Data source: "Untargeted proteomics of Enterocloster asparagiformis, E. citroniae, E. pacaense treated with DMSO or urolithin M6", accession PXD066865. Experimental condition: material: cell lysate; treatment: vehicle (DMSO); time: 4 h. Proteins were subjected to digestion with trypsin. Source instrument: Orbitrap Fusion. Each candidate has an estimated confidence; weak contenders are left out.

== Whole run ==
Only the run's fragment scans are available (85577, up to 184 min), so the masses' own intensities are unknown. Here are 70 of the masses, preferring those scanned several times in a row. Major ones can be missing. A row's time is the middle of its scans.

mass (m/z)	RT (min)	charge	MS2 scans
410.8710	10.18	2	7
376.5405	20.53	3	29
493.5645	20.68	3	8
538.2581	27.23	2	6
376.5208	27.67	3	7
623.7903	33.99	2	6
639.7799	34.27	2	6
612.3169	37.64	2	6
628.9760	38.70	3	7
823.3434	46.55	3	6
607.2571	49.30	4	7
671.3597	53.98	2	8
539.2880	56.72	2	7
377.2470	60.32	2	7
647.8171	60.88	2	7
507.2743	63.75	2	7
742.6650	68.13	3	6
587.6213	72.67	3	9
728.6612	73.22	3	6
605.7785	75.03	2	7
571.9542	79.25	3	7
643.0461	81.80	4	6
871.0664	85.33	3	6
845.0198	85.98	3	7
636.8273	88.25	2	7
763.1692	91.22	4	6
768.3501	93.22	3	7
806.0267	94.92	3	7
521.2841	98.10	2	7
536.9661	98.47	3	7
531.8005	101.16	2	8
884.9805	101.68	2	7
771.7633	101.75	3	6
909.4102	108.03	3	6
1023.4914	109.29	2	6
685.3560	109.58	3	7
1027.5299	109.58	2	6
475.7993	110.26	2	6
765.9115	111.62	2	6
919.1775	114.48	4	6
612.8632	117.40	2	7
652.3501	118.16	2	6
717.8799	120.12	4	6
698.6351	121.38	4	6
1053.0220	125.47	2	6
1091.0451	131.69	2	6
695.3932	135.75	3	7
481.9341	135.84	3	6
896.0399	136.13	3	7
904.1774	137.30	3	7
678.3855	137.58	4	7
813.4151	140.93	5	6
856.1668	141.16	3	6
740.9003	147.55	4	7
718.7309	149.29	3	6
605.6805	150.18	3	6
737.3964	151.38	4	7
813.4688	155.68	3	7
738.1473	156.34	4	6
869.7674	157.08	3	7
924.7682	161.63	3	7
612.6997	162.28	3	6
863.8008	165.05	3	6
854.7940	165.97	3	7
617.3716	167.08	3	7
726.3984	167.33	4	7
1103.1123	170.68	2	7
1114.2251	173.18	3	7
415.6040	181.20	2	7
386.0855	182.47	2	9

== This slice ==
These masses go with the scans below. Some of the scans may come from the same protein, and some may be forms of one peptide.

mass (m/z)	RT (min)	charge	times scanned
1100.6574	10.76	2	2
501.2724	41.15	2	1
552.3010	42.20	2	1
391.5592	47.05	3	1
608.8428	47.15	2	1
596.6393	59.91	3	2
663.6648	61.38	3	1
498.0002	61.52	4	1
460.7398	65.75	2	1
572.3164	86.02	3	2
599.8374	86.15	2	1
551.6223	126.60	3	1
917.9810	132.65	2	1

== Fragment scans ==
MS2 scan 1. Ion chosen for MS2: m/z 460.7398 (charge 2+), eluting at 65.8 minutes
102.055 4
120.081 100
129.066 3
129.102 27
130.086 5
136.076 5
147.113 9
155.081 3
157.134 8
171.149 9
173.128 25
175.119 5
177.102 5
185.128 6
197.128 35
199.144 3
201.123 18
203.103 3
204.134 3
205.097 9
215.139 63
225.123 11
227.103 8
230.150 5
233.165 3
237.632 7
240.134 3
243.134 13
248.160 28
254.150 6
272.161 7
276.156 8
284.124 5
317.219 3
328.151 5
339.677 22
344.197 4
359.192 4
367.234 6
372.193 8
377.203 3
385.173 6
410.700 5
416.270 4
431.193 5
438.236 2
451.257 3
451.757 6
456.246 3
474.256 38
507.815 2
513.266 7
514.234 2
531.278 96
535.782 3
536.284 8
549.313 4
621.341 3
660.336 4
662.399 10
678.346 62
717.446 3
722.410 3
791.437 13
Hits:
  ELFGPETK (very strong, 99%)
Assignments:
102.055 4 a1+
120.081 100 F immonium
129.066 3 ?
129.102 27 y1-H2O+
130.086 5 y1-NH3+
136.076 5 ?
147.113 9 y1+
155.081 3 int(GP)
157.134 8 ?
171.149 9 ?
173.128 25 ?
175.119 5 ?
177.102 5 int(FG-CO)
185.128 6 ?
197.128 35 ?
199.144 3 ?
201.123 18 ?
203.103 3 ?
204.134 3 ?
205.097 9 int(FG)
215.139 63 a2+
225.123 11 b2-H2O+
227.103 8 int(PE)
230.150 5 y2-H2O+
233.165 3 ?
237.632 7 y4++
240.134 3 ?
243.134 13 b2+
248.160 28 y2+
254.150 6 ?
272.161 7 ?
276.156 8 ?
284.124 5 int(GPE)
317.219 3 ?
328.151 5 int(PET)
339.677 22 y6++
344.197 4 ?
359.192 4 y3-H2O+
367.234 6 ?
372.193 8 b3-H2O+
377.203 3 y3+
385.173 6 int(GPET)
410.700 5 ?
416.270 4 ?
431.193 5 int(FGPE)
438.236 2 ?
451.257 3 ?
451.757 6 ?
456.246 3 y4-H2O+
474.256 38 y4+
507.815 2 ?
513.266 7 y5-H2O+
514.234 2 ?
531.278 96 y5+
535.782 3 ?
536.284 8 ?
549.313 4 ?
621.341 3 ?
660.336 4 y6-H2O+
662.399 10 ?
678.346 62 y6+
717.446 3 ?
722.410 3 ?
791.437 13 y7+

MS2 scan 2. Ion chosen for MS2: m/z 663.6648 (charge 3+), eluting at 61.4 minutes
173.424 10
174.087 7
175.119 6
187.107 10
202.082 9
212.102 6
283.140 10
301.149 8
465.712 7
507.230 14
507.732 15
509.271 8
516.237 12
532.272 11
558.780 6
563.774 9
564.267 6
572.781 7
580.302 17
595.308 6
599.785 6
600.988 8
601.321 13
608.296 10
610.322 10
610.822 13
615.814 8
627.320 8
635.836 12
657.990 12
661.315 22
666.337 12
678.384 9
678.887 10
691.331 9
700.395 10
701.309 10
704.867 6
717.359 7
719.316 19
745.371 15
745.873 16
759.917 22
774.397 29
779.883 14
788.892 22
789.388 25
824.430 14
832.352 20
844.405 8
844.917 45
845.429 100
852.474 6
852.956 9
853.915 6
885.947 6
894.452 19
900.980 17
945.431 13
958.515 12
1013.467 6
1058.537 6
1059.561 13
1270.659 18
Hits:
  NSVGHSHPNTIALEEVER (very strong, 99%)
Assignments:
173.424 10 ?
174.087 7 a2+
175.119 6 y1+
187.107 10 int(SV)
202.082 9 b2+
212.102 6 int(PN)
283.140 10 b3-H2O+
301.149 8 b3+
465.712 7 b9++
507.230 14 b10-H2O++
507.732 15 b10-H2O++ M+1
509.271 8 ?
516.237 12 b10++
532.272 11 y4+
558.780 6 ?
563.774 9 b11-H2O++
564.267 6 b11-NH3++
572.781 7 b11++
580.302 17 ?
595.308 6 ?
599.785 6 b12-NH3++
600.988 8 ?
601.321 13 ?
608.296 10 b12++
610.322 10 ?
610.822 13 ?
615.814 8 ?
627.320 8 y11-NH3++
635.836 12 y11++
657.990 12 parent-NH3+++
661.315 22 y5+
666.337 12 ?
678.384 9 ?
678.887 10 ?
691.331 9 ?
700.395 10 ?
701.309 10 b7-H2O+
704.867 6 ?
717.359 7 ?
719.316 19 b7+
745.371 15 ?
745.873 16 ?
759.917 22 ?
774.397 29 y6+
779.883 14 ?
788.892 22 ?
789.388 25 ?
824.430 14 ?
832.352 20 ?
844.405 8 ?
844.917 45 y15++
845.429 100 y7+
852.474 6 ?
852.956 9 ?
853.915 6 ?
885.947 6 y16-NH3++
894.452 19 y16++
900.980 17 ?
945.431 13 ?
958.515 12 y8+
1013.467 6 ?
1058.537 6 ?
1059.561 13 y9+
1270.659 18 y11+

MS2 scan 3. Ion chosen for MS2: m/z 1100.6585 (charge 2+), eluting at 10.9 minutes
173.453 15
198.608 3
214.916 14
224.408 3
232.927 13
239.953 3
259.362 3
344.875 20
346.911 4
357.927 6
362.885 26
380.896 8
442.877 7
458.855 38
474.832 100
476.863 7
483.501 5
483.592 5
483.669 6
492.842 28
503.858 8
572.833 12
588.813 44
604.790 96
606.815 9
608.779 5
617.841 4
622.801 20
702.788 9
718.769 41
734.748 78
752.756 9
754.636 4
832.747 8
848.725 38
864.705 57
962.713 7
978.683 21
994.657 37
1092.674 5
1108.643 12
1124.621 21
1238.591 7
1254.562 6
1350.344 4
Hits: no confident match

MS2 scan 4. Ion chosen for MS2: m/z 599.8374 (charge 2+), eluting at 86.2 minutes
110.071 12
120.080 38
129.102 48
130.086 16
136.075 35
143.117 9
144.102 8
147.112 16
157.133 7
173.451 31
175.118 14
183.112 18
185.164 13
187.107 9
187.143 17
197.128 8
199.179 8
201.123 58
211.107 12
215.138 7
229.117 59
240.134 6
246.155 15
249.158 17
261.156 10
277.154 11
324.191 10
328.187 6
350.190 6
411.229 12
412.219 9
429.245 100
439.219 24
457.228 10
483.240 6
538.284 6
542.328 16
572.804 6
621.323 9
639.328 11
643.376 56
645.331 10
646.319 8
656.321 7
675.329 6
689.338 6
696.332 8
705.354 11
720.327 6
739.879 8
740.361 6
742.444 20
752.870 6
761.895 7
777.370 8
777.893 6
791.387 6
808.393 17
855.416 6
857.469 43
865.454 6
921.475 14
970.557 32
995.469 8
Hits:
  EVIDVTLPANK (very strong, 99%)
Assignments:
110.071 12 ?
120.080 38 ?
129.102 48 y1-H2O+
130.086 16 y1-NH3+
136.075 35 ?
143.117 9 ?
144.102 8 ?
147.112 16 y1+
157.133 7 ?
173.451 31 ?
175.118 14 ?
183.112 18 ?
185.164 13 ?
187.107 9 ?
187.143 17 int(TL-CO)
197.128 8 int(TL-H2O)
199.179 8 ?
201.123 58 a2+
211.107 12 b2-H2O+
215.138 7 int(TL)
229.117 59 b2+
240.134 6 ?
246.155 15 ?
249.158 17 ?
261.156 10 y2+
277.154 11 ?
324.191 10 b3-H2O+
328.187 6 int(VID)
350.190 6 ?
411.229 12 ?
412.219 9 y4-NH3+
429.245 100 y4+
439.219 24 b4-H2O+
457.228 10 b4+
483.240 6 ?
538.284 6 b5-H2O+
542.328 16 y5+
572.804 6 ?
621.323 9 ?
639.328 11 b6-H2O+
643.376 56 y6+
645.331 10 ?
646.319 8 ?
656.321 7 ?
675.329 6 ?
689.338 6 ?
696.332 8 ?
705.354 11 ?
720.327 6 ?
739.879 8 ?
740.361 6 ?
742.444 20 y7+
752.870 6 ?
761.895 7 ?
777.370 8 ?
777.893 6 ?
791.387 6 ?
808.393 17 ?
855.416 6 ?
857.469 43 y8+
865.454 6 ?
921.475 14 ?
970.557 32 y9+
995.469 8 ?

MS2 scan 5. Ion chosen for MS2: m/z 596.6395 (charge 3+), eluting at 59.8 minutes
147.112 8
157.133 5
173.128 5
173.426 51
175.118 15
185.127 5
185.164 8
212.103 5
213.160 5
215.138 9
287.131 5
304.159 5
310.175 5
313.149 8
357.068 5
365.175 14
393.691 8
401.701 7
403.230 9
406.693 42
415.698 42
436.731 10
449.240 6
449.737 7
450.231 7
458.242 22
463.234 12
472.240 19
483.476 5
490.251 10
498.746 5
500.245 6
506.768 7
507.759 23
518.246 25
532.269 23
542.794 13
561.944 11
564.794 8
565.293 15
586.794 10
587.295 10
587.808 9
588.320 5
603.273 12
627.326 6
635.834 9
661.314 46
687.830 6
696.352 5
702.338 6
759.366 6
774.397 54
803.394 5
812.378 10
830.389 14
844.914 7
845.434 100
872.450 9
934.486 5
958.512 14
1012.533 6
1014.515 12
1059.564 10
Against scan 2, the neutral mass is about 201.08 Da lighter. Shared peaks include scan 2's y4+, y5+, y6+, y7+, y8+, y9+, y11++ and y15++. Shifted by that mass, divided by the ion's charge: that scan's b7+ to 518.25 (b5+ here), b9++ to 365.18 (b7++ here), b10++ to 415.70 (b8++ here), b11++ to 472.24 (b9++ here), b12++ to 507.76 (b10++ here).
Hits:
  VGHSHPNTIALEEVER (very strong, 99%)
Assignments:
147.112 8 ?
157.133 5 int(IA-CO)
173.128 5 ?
173.426 51 ?
175.118 15 y1+
185.127 5 int(IA)
185.164 8 ?
212.103 5 int(PN)
213.160 5 ?
215.138 9 int(TI)
287.131 5 y2-NH3+
304.159 5 y2+
310.175 5 ?
313.149 8 int(PNT)
357.068 5 ?
365.175 14 b7++
393.691 8 ?
401.701 7 ?
403.230 9 y3+
406.693 42 b8-H2O++
415.698 42 b8++
436.731 10 ?
449.240 6 ?
449.737 7 ?
450.231 7 ?
458.242 22 ?
463.234 12 b9-H2O++
472.240 19 b9++
483.476 5 ?
490.251 10 a5+
498.746 5 ?
500.245 6 ?
506.768 7 ?
507.759 23 b10++
518.246 25 b5+
532.269 23 y4+
542.794 13 ?
561.944 11 ?
564.794 8 ?
565.293 15 ?
586.794 10 ?
587.295 10 ?
587.808 9 ?
588.320 5 ?
603.273 12 ?
627.326 6 y11-NH3++
635.834 9 y11++
661.314 46 y5+
687.830 6 ?
696.352 5 ?
702.338 6 ?
759.366 6 ?
774.397 54 y6+
803.394 5 ?
812.378 10 b8-H2O+
830.389 14 b8+
844.914 7 y15++
845.434 100 y7+
872.450 9 ?
934.486 5 ?
958.512 14 y8+
1012.533 6 ?
1014.515 12 b10+
1059.564 10 y9+

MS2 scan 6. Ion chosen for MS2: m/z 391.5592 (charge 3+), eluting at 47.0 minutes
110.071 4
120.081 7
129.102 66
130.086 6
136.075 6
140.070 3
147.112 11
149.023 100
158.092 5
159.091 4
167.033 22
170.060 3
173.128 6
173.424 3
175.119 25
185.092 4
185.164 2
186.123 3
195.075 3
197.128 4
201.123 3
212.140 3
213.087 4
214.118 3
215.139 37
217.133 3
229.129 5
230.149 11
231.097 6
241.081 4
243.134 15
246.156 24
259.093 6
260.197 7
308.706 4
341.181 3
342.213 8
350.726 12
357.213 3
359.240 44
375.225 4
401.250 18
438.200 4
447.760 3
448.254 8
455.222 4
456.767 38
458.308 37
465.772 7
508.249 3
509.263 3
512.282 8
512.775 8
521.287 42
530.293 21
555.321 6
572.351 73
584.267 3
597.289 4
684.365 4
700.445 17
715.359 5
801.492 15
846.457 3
Hits:
  LEETKNVLAR (very strong, 99%)
Assignments:
110.071 4 ?
120.081 7 ?
129.102 66 ?
130.086 6 ?
136.075 6 ?
140.070 3 ?
147.112 11 ?
149.023 100 ?
158.092 5 y1-NH3+
159.091 4 ?
167.033 22 ?
170.060 3 ?
173.128 6 ?
173.424 3 ?
175.119 25 y1+
185.092 4 ?
185.164 2 ?
186.123 3 int(NV-CO)
195.075 3 ?
197.128 4 ?
201.123 3 ?
212.140 3 int(TK-H2O)
213.087 4 int(ET-H2O)
214.118 3 int(NV)
215.139 37 a2+
217.133 3 ?
229.129 5 y2-NH3+
230.149 11 int(TK)
231.097 6 int(ET)
241.081 4 int(EE-H2O)
243.134 15 b2+
246.156 24 y2+
259.093 6 int(EE)
260.197 7 ?
308.706 4 ?
341.181 3 ?
342.213 8 y3-NH3+
350.726 12 y6++
357.213 3 ?
359.240 44 y3+
375.225 4 ?
401.250 18 y7++
438.200 4 ?
447.760 3 ?
448.254 8 ?
455.222 4 ?
456.767 38 y8-H2O++
458.308 37 y4+
465.772 7 y8++
508.249 3 ?
509.263 3 ?
512.282 8 ?
512.775 8 ?
521.287 42 y9-H2O++
530.293 21 y9++
555.321 6 y5-NH3+
572.351 73 y5+
584.267 3 ?
597.289 4 ?
684.365 4 ?
700.445 17 y6+
715.359 5 b6+
801.492 15 y7+
846.457 3 ?

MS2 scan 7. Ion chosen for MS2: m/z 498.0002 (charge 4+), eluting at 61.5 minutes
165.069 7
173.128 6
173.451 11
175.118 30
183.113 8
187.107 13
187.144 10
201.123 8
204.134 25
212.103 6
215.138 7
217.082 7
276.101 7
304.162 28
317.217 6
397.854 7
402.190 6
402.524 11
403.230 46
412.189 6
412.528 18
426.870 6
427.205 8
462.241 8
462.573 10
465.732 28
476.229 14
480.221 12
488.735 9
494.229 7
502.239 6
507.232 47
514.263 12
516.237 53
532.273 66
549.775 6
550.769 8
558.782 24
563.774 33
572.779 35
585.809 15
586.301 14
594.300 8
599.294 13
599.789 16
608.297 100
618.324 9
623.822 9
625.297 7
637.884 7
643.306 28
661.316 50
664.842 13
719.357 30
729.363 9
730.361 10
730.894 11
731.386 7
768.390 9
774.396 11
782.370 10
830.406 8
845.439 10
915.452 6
Same neutral mass as scan 2, at another charge and at about the same time. The peaks in common include scan 2's b10++, b11++, b12++, y1+, y4+, y5+, y6+ and y7+.
Hits:
  NSVGHSHPNTIALEEVER (strong, 90%)
Assignments:
165.069 7 ?
173.128 6 ?
173.451 11 ?
175.118 30 y1+
183.113 8 ?
187.107 13 int(SV)
187.144 10 int(TI-CO)
201.123 8 ?
204.134 25 ?
212.103 6 int(PN)
215.138 7 int(TI)
217.082 7 ?
276.101 7 ?
304.162 28 y2+
317.217 6 ?
397.854 7 ?
402.190 6 ?
402.524 11 ?
403.230 46 y3+
412.189 6 ?
412.528 18 ?
426.870 6 ?
427.205 8 ?
462.241 8 ?
462.573 10 ?
465.732 28 ?
476.229 14 ?
480.221 12 ?
488.735 9 ?
494.229 7 ?
502.239 6 ?
507.232 47 b10-H2O++
514.263 12 y4-H2O+
516.237 53 b10++
532.273 66 y4+
549.775 6 ?
550.769 8 ?
558.782 24 ?
563.774 33 b11-H2O++
572.779 35 b11++
585.809 15 ?
586.301 14 ?
594.300 8 ?
599.294 13 b12-H2O++
599.789 16 b12-NH3++
608.297 100 b12++
618.324 9 ?
623.822 9 ?
625.297 7 ?
637.884 7 ?
643.306 28 y5-H2O+
661.316 50 y5+
664.842 13 b13++
719.357 30 ?
729.363 9 b14++
730.361 10 ?
730.894 11 ?
731.386 7 ?
768.390 9 ?
774.396 11 y6+
782.370 10 ?
830.406 8 ?
845.439 10 y7+
915.452 6 ?

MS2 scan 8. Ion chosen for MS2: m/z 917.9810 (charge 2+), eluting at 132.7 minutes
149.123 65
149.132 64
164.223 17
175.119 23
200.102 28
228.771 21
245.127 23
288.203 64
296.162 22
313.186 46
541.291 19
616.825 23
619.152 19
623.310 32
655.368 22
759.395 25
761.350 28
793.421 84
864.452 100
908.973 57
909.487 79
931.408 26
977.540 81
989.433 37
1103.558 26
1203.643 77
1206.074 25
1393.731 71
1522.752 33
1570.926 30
Hits:
  QAIESDTLLAGIYGDLR (very strong, 99%)
Assignments:
149.123 65 ?
149.132 64 ?
164.223 17 ?
175.119 23 y1+
200.102 28 b2+
228.771 21 ?
245.127 23 ?
288.203 64 y2+
296.162 22 b3-NH3+
313.186 46 b3+
541.291 19 ?
616.825 23 ?
619.152 19 ?
623.310 32 y5+
655.368 22 ?
759.395 25 ?
761.350 28 ?
793.421 84 y7+
864.452 100 y8+
908.973 57 parent-H2O++
909.487 79 ?
931.408 26 ?
977.540 81 y9+
989.433 37 ?
1103.558 26 ?
1203.643 77 ?
1206.074 25 ?
1393.731 71 y13+
1522.752 33 y14+
1570.926 30 ?

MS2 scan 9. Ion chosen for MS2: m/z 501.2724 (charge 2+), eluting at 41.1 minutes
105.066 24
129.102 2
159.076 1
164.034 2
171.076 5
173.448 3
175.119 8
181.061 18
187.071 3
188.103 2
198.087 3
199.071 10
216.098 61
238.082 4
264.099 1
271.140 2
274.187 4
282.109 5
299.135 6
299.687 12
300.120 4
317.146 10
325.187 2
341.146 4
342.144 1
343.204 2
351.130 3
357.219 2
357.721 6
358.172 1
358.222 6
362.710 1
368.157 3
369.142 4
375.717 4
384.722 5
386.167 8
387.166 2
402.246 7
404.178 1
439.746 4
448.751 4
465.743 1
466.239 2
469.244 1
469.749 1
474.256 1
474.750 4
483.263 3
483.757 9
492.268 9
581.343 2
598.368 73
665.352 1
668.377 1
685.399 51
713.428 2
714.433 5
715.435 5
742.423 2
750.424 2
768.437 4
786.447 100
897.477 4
Hits:
  SQTSPVQVR (very strong, 99%)
Assignments:
105.066 24 ?
129.102 2 ?
159.076 1 ?
164.034 2 ?
171.076 5 ?
173.448 3 ?
175.119 8 y1+
181.061 18 ?
187.071 3 ?
188.103 2 a2+
198.087 3 b2-H2O+
199.071 10 b2-NH3+
216.098 61 b2+
238.082 4 ?
264.099 1 ?
271.140 2 ?
274.187 4 y2+
282.109 5 ?
299.135 6 b3-H2O+
299.687 12 y5++
300.120 4 b3-NH3+
317.146 10 b3+
325.187 2 int(PVQ)
341.146 4 ?
342.144 1 ?
343.204 2 y6++
351.130 3 ?
357.219 2 ?
357.721 6 ?
358.172 1 ?
358.222 6 ?
362.710 1 ?
368.157 3 ?
369.142 4 ?
375.717 4 ?
384.722 5 y7-H2O++
386.167 8 b4-H2O+
387.166 2 ?
402.246 7 y3+
404.178 1 b4+
439.746 4 ?
448.751 4 y8-H2O++
465.743 1 ?
466.239 2 ?
469.244 1 ?
469.749 1 ?
474.256 1 ?
474.750 4 ?
483.263 3 ?
483.757 9 ?
492.268 9 parent-H2O++
581.343 2 y5-NH3+
598.368 73 y5+
665.352 1 ?
668.377 1 y6-NH3+
685.399 51 y6+
713.428 2 ?
714.433 5 ?
715.435 5 ?
742.423 2 ?
750.424 2 ?
768.437 4 y7-H2O+
786.447 100 y7+
897.477 4 y8-NH3+

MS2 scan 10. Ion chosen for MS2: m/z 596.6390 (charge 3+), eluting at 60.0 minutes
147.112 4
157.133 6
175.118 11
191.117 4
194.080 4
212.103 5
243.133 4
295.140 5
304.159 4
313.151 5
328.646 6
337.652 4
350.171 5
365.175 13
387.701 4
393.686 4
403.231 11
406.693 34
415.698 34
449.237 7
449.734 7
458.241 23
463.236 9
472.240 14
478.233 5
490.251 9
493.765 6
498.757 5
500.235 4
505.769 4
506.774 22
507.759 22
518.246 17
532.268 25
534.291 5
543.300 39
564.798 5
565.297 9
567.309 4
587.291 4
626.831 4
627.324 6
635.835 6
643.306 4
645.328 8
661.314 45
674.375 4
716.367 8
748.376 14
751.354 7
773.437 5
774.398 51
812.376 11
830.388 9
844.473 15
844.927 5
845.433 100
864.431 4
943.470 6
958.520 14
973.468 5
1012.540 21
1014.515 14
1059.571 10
Same precursor as scan 5 and at about the same time. Recurring here: that scan's y4+, y5+, y6+, y7+, y8+, y9+, y11++ and y15++.
Hits:
  VGHSHPNTIALEEVER (very strong, 99%)
Assignments:
147.112 4 ?
157.133 6 ?
175.118 11 y1+
191.117 4 ?
194.080 4 ?
212.103 5 int(PN)
243.133 4 int(LE)
295.140 5 int(PNT-H2O)
304.159 4 y2+
313.151 5 int(PNT)
328.646 6 ?
337.652 4 ?
350.171 5 ?
365.175 13 b7++
387.701 4 y6++
393.686 4 ?
403.231 11 y3+
406.693 34 b8-H2O++
415.698 34 b8++
449.237 7 ?
449.734 7 ?
458.241 23 ?
463.236 9 b9-H2O++
472.240 14 b9++
478.233 5 ?
490.251 9 a5+
493.765 6 ?
498.757 5 b10-H2O++
500.235 4 b5-H2O+
505.769 4 ?
506.774 22 ?
507.759 22 b10++
518.246 17 b5+
532.268 25 y4+
534.291 5 ?
543.300 39 ?
564.798 5 ?
565.297 9 ?
567.309 4 ?
587.291 4 ?
626.831 4 y11-H2O++
627.324 6 y11-NH3++
635.835 6 y11++
643.306 4 y5-H2O+
645.328 8 ?
661.314 45 y5+
674.375 4 ?
716.367 8 ?
748.376 14 ?
751.354 7 ?
773.437 5 ?
774.398 51 y6+
812.376 11 b8-H2O+
830.388 9 b8+
844.473 15 ?
844.927 5 y15++
845.433 100 y7+
864.431 4 ?
943.470 6 b9+
958.520 14 y8+
973.468 5 ?
1012.540 21 ?
1014.515 14 b10+
1059.571 10 y9+

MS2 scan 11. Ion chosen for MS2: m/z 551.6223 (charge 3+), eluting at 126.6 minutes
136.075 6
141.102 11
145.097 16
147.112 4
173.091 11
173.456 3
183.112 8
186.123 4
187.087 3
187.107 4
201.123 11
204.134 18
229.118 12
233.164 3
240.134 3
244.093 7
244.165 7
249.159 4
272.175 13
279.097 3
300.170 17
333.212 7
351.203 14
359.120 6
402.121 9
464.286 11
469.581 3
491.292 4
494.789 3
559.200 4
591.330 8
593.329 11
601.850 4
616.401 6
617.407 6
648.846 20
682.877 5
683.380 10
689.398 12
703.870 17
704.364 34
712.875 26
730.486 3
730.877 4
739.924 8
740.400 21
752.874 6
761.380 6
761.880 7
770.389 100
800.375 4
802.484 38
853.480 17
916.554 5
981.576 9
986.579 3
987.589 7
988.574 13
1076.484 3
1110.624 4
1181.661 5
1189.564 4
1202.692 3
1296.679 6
Hits:
  IDQDAEKLFELFGK (very strong, 99%)
Assignments:
136.075 6 ?
141.102 11 ?
145.097 16 ?
147.112 4 y1+
173.091 11 ?
173.456 3 ?
183.112 8 ?
186.123 4 y2-H2O+
187.087 3 ?
187.107 4 y2-NH3+
201.123 11 a2+
204.134 18 y2+
229.118 12 b2+
233.164 3 ?
240.134 3 ?
244.093 7 int(DQ)
244.165 7 ?
249.159 4 ?
272.175 13 ?
279.097 3 ?
300.170 17 ?
333.212 7 ?
351.203 14 y3+
359.120 6 int(DQD)
402.121 9 ?
464.286 11 y4+
469.581 3 ?
491.292 4 y8++
494.789 3 ?
559.200 4 ?
591.330 8 y10++
593.329 11 y5+
601.850 4 ?
616.401 6 ?
617.407 6 ?
648.846 20 y11++
682.877 5 ?
683.380 10 ?
689.398 12 ?
703.870 17 y12-H2O++
704.364 34 y12-NH3++
712.875 26 y12++
730.486 3 ?
730.877 4 ?
739.924 8 ?
740.400 21 y6+
752.874 6 ?
761.380 6 y13-H2O++
761.880 7 y13-NH3++
770.389 100 y13++
800.375 4 b7+
802.484 38 ?
853.480 17 y7+
916.554 5 ?
981.576 9 y8+
986.579 3 ?
987.589 7 ?
988.574 13 ?
1076.484 3 ?
1110.624 4 y9+
1181.661 5 y10+
1189.564 4 b10+
1202.692 3 ?
1296.679 6 y11+

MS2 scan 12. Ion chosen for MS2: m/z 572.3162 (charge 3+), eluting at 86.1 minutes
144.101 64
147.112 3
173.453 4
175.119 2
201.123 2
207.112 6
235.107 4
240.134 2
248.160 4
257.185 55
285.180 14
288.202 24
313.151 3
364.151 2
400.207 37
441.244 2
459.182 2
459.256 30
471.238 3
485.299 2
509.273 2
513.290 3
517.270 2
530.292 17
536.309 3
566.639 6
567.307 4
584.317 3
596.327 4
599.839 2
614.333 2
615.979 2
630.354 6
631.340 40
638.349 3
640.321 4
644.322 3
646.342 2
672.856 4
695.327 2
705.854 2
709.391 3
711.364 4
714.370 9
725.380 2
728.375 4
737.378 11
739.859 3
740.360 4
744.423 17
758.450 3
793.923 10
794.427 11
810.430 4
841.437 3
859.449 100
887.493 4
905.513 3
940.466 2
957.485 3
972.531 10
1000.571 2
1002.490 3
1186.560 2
Hits:
  KIEASDALEKLNDIR (very strong, 99%)
Assignments:
144.101 64 ?
147.112 3 ?
173.453 4 ?
175.119 2 y1+
201.123 2 ?
207.112 6 ?
235.107 4 ?
240.134 2 ?
248.160 4 ?
257.185 55 ?
285.180 14 ?
288.202 24 y2+
313.151 3 ?
364.151 2 ?
400.207 37 ?
441.244 2 ?
459.182 2 ?
459.256 30 ?
471.238 3 ?
485.299 2 ?
509.273 2 ?
513.290 3 ?
517.270 2 y4+
530.292 17 ?
536.309 3 y9++
566.639 6 parent-NH3+++
567.307 4 ?
584.317 3 ?
596.327 4 ?
599.839 2 b11++
614.333 2 ?
615.979 2 ?
630.354 6 y5+
631.340 40 ?
638.349 3 ?
640.321 4 ?
644.322 3 b6+
646.342 2 ?
672.856 4 y12++
695.327 2 ?
705.854 2 b13-NH3++
709.391 3 ?
711.364 4 ?
714.370 9 b13++
725.380 2 ?
728.375 4 y13-H2O++
737.378 11 y13++
739.859 3 ?
740.360 4 ?
744.423 17 ?
758.450 3 y6+
793.923 10 y14++
794.427 11 y14++ M+1
810.430 4 b8-H2O+
841.437 3 ?
859.449 100 ?
887.493 4 y7+
905.513 3 ?
940.466 2 b9-NH3+
957.485 3 b9+
972.531 10 ?
1000.571 2 y8+
1002.490 3 ?
1186.560 2 ?

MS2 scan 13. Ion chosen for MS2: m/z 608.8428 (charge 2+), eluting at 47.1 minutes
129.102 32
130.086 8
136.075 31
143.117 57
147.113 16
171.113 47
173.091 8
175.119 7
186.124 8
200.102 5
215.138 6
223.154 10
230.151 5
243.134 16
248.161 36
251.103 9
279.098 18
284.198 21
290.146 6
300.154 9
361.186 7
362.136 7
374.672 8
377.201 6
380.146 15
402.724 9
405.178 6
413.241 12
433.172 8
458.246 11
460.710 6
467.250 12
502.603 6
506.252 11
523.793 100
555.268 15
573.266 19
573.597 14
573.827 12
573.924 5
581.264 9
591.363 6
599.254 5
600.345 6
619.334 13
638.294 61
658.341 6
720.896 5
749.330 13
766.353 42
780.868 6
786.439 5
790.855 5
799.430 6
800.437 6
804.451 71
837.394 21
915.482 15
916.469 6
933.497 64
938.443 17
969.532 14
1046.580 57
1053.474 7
Hits:
  AVIEGKLEETK (very strong, 99%)
Assignments:
129.102 32 y1-H2O+
130.086 8 y1-NH3+
136.075 31 ?
143.117 57 a2+
147.113 16 y1+
171.113 47 b2+
173.091 8 ?
175.119 7 ?
186.124 8 int(GK)
200.102 5 ?
215.138 6 int(IE-CO)
223.154 10 ?
230.151 5 y2-H2O+
243.134 16 int(IE)
248.161 36 y2+
251.103 9 ?
279.098 18 ?
284.198 21 b3+
290.146 6 ?
300.154 9 ?
361.186 7 ?
362.136 7 ?
374.672 8 ?
377.201 6 y3+
380.146 15 ?
402.724 9 y7++
405.178 6 ?
413.241 12 b4+
433.172 8 ?
458.246 11 y8-H2O++
460.710 6 ?
467.250 12 y8++
502.603 6 ?
506.252 11 y4+
523.793 100 y9++
555.268 15 ?
573.266 19 ?
573.597 14 ?
573.827 12 ?
573.924 5 ?
581.264 9 ?
591.363 6 ?
599.254 5 ?
600.345 6 ?
619.334 13 y5+
638.294 61 ?
658.341 6 ?
720.896 5 ?
749.330 13 ?
766.353 42 ?
780.868 6 ?
786.439 5 y7-H2O+
790.855 5 ?
799.430 6 ?
800.437 6 ?
804.451 71 y7+
837.394 21 ?
915.482 15 y8-H2O+
916.469 6 y8-NH3+
933.497 64 y8+
938.443 17 ?
969.532 14 b9+
1046.580 57 y9+
1053.474 7 ?

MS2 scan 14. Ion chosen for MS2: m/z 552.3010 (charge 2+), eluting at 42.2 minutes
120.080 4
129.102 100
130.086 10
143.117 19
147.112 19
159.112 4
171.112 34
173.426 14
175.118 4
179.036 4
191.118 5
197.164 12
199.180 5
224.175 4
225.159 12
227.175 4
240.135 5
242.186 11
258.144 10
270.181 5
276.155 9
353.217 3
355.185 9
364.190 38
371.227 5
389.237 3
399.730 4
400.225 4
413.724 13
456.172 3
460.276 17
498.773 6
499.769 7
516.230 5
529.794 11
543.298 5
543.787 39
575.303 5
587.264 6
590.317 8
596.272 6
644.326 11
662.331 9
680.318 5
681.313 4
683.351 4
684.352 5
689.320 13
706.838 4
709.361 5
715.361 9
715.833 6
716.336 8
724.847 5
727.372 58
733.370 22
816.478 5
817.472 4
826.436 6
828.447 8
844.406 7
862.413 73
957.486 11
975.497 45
Compared with scan 12, this peptide measures about 611.34 Da lighter. Shared peaks include scan 12's b6+ and b9+. Moved by the same mass: that scan's y6+ to 147.11 (y1+ here), y7+ to 276.16 (y2+ here), y8+ to 389.24 (y3+ here).
Hits:
  KIEASDALEK (very strong, 99%)
Assignments:
120.080 4 ?
129.102 100 y1-H2O+
130.086 10 y1-NH3+
143.117 19 ?
147.112 19 y1+
159.112 4 ?
171.112 34 ?
173.426 14 ?
175.118 4 ?
179.036 4 ?
191.118 5 ?
197.164 12 ?
199.180 5 ?
224.175 4 b2-H2O+
225.159 12 b2-NH3+
227.175 4 ?
240.135 5 ?
242.186 11 b2+
258.144 10 y2-H2O+
270.181 5 ?
276.155 9 y2+
353.217 3 b3-H2O+
355.185 9 ?
364.190 38 ?
371.227 5 b3+
389.237 3 y3+
399.730 4 ?
400.225 4 ?
413.724 13 ?
456.172 3 ?
460.276 17 y4+
498.773 6 ?
499.769 7 ?
516.230 5 ?
529.794 11 ?
543.298 5 parent-H2O++
543.787 39 parent-NH3++
575.303 5 y5+
587.264 6 ?
590.317 8 ?
596.272 6 ?
644.326 11 b6+
662.331 9 y6+
680.318 5 ?
681.313 4 ?
683.351 4 ?
684.352 5 ?
689.320 13 ?
706.838 4 ?
709.361 5 ?
715.361 9 b7+
715.833 6 ?
716.336 8 ?
724.847 5 ?
727.372 58 ?
733.370 22 y7+
816.478 5 ?
817.472 4 ?
826.436 6 ?
828.447 8 b8+
844.406 7 y8-H2O+
862.413 73 y8+
957.486 11 b9+
975.497 45 y9+

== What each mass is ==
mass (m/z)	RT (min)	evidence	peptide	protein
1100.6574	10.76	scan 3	unassigned	-
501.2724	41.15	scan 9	SQTSPVQVR	pheS
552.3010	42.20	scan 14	KIEASDALEK	pheS
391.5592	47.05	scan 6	LEETKNVLAR	pheS
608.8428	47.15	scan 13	AVIEGKLEETK	pheS
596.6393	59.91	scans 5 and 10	VGHSHPNTIALEEVER	pheS
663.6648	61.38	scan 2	NSVGHSHPNTIALEEVER	pheS
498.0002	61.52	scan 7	NSVGHSHPNTIALEEVER	pheS
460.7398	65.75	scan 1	ELFGPETK	pheS
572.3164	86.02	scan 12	KIEASDALEKLNDIR	pheS
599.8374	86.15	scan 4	EVIDVTLPANK	pheS
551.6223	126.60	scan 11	IDQDAEKLFELFGK	Uncharacterized protein (A0ABV1D403)
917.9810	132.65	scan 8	QAIESDTLLAGIYGDLR	Uncharacterized protein (A0ABV1D403)

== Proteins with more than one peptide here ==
- Scans 1, 2, 4, 5, 6, 7, 9, 10, 12, 13 and 14: 9 peptides of Phenylalanine--tRNA ligase alpha subunit (pheS, A0A3E2VMH8, Enterocloster citroniae). These scans cover residues 15-29, 66-81, 91-119, 169-177 and 235-242 of its 339 residues.
- Scans 8 and 11: 2 peptides of Uncharacterized protein (WMQ36_09015, A0ABV1D403, Enterocloster hominis). These scans cover residues 119-132 and 240-256 of its 356 residues.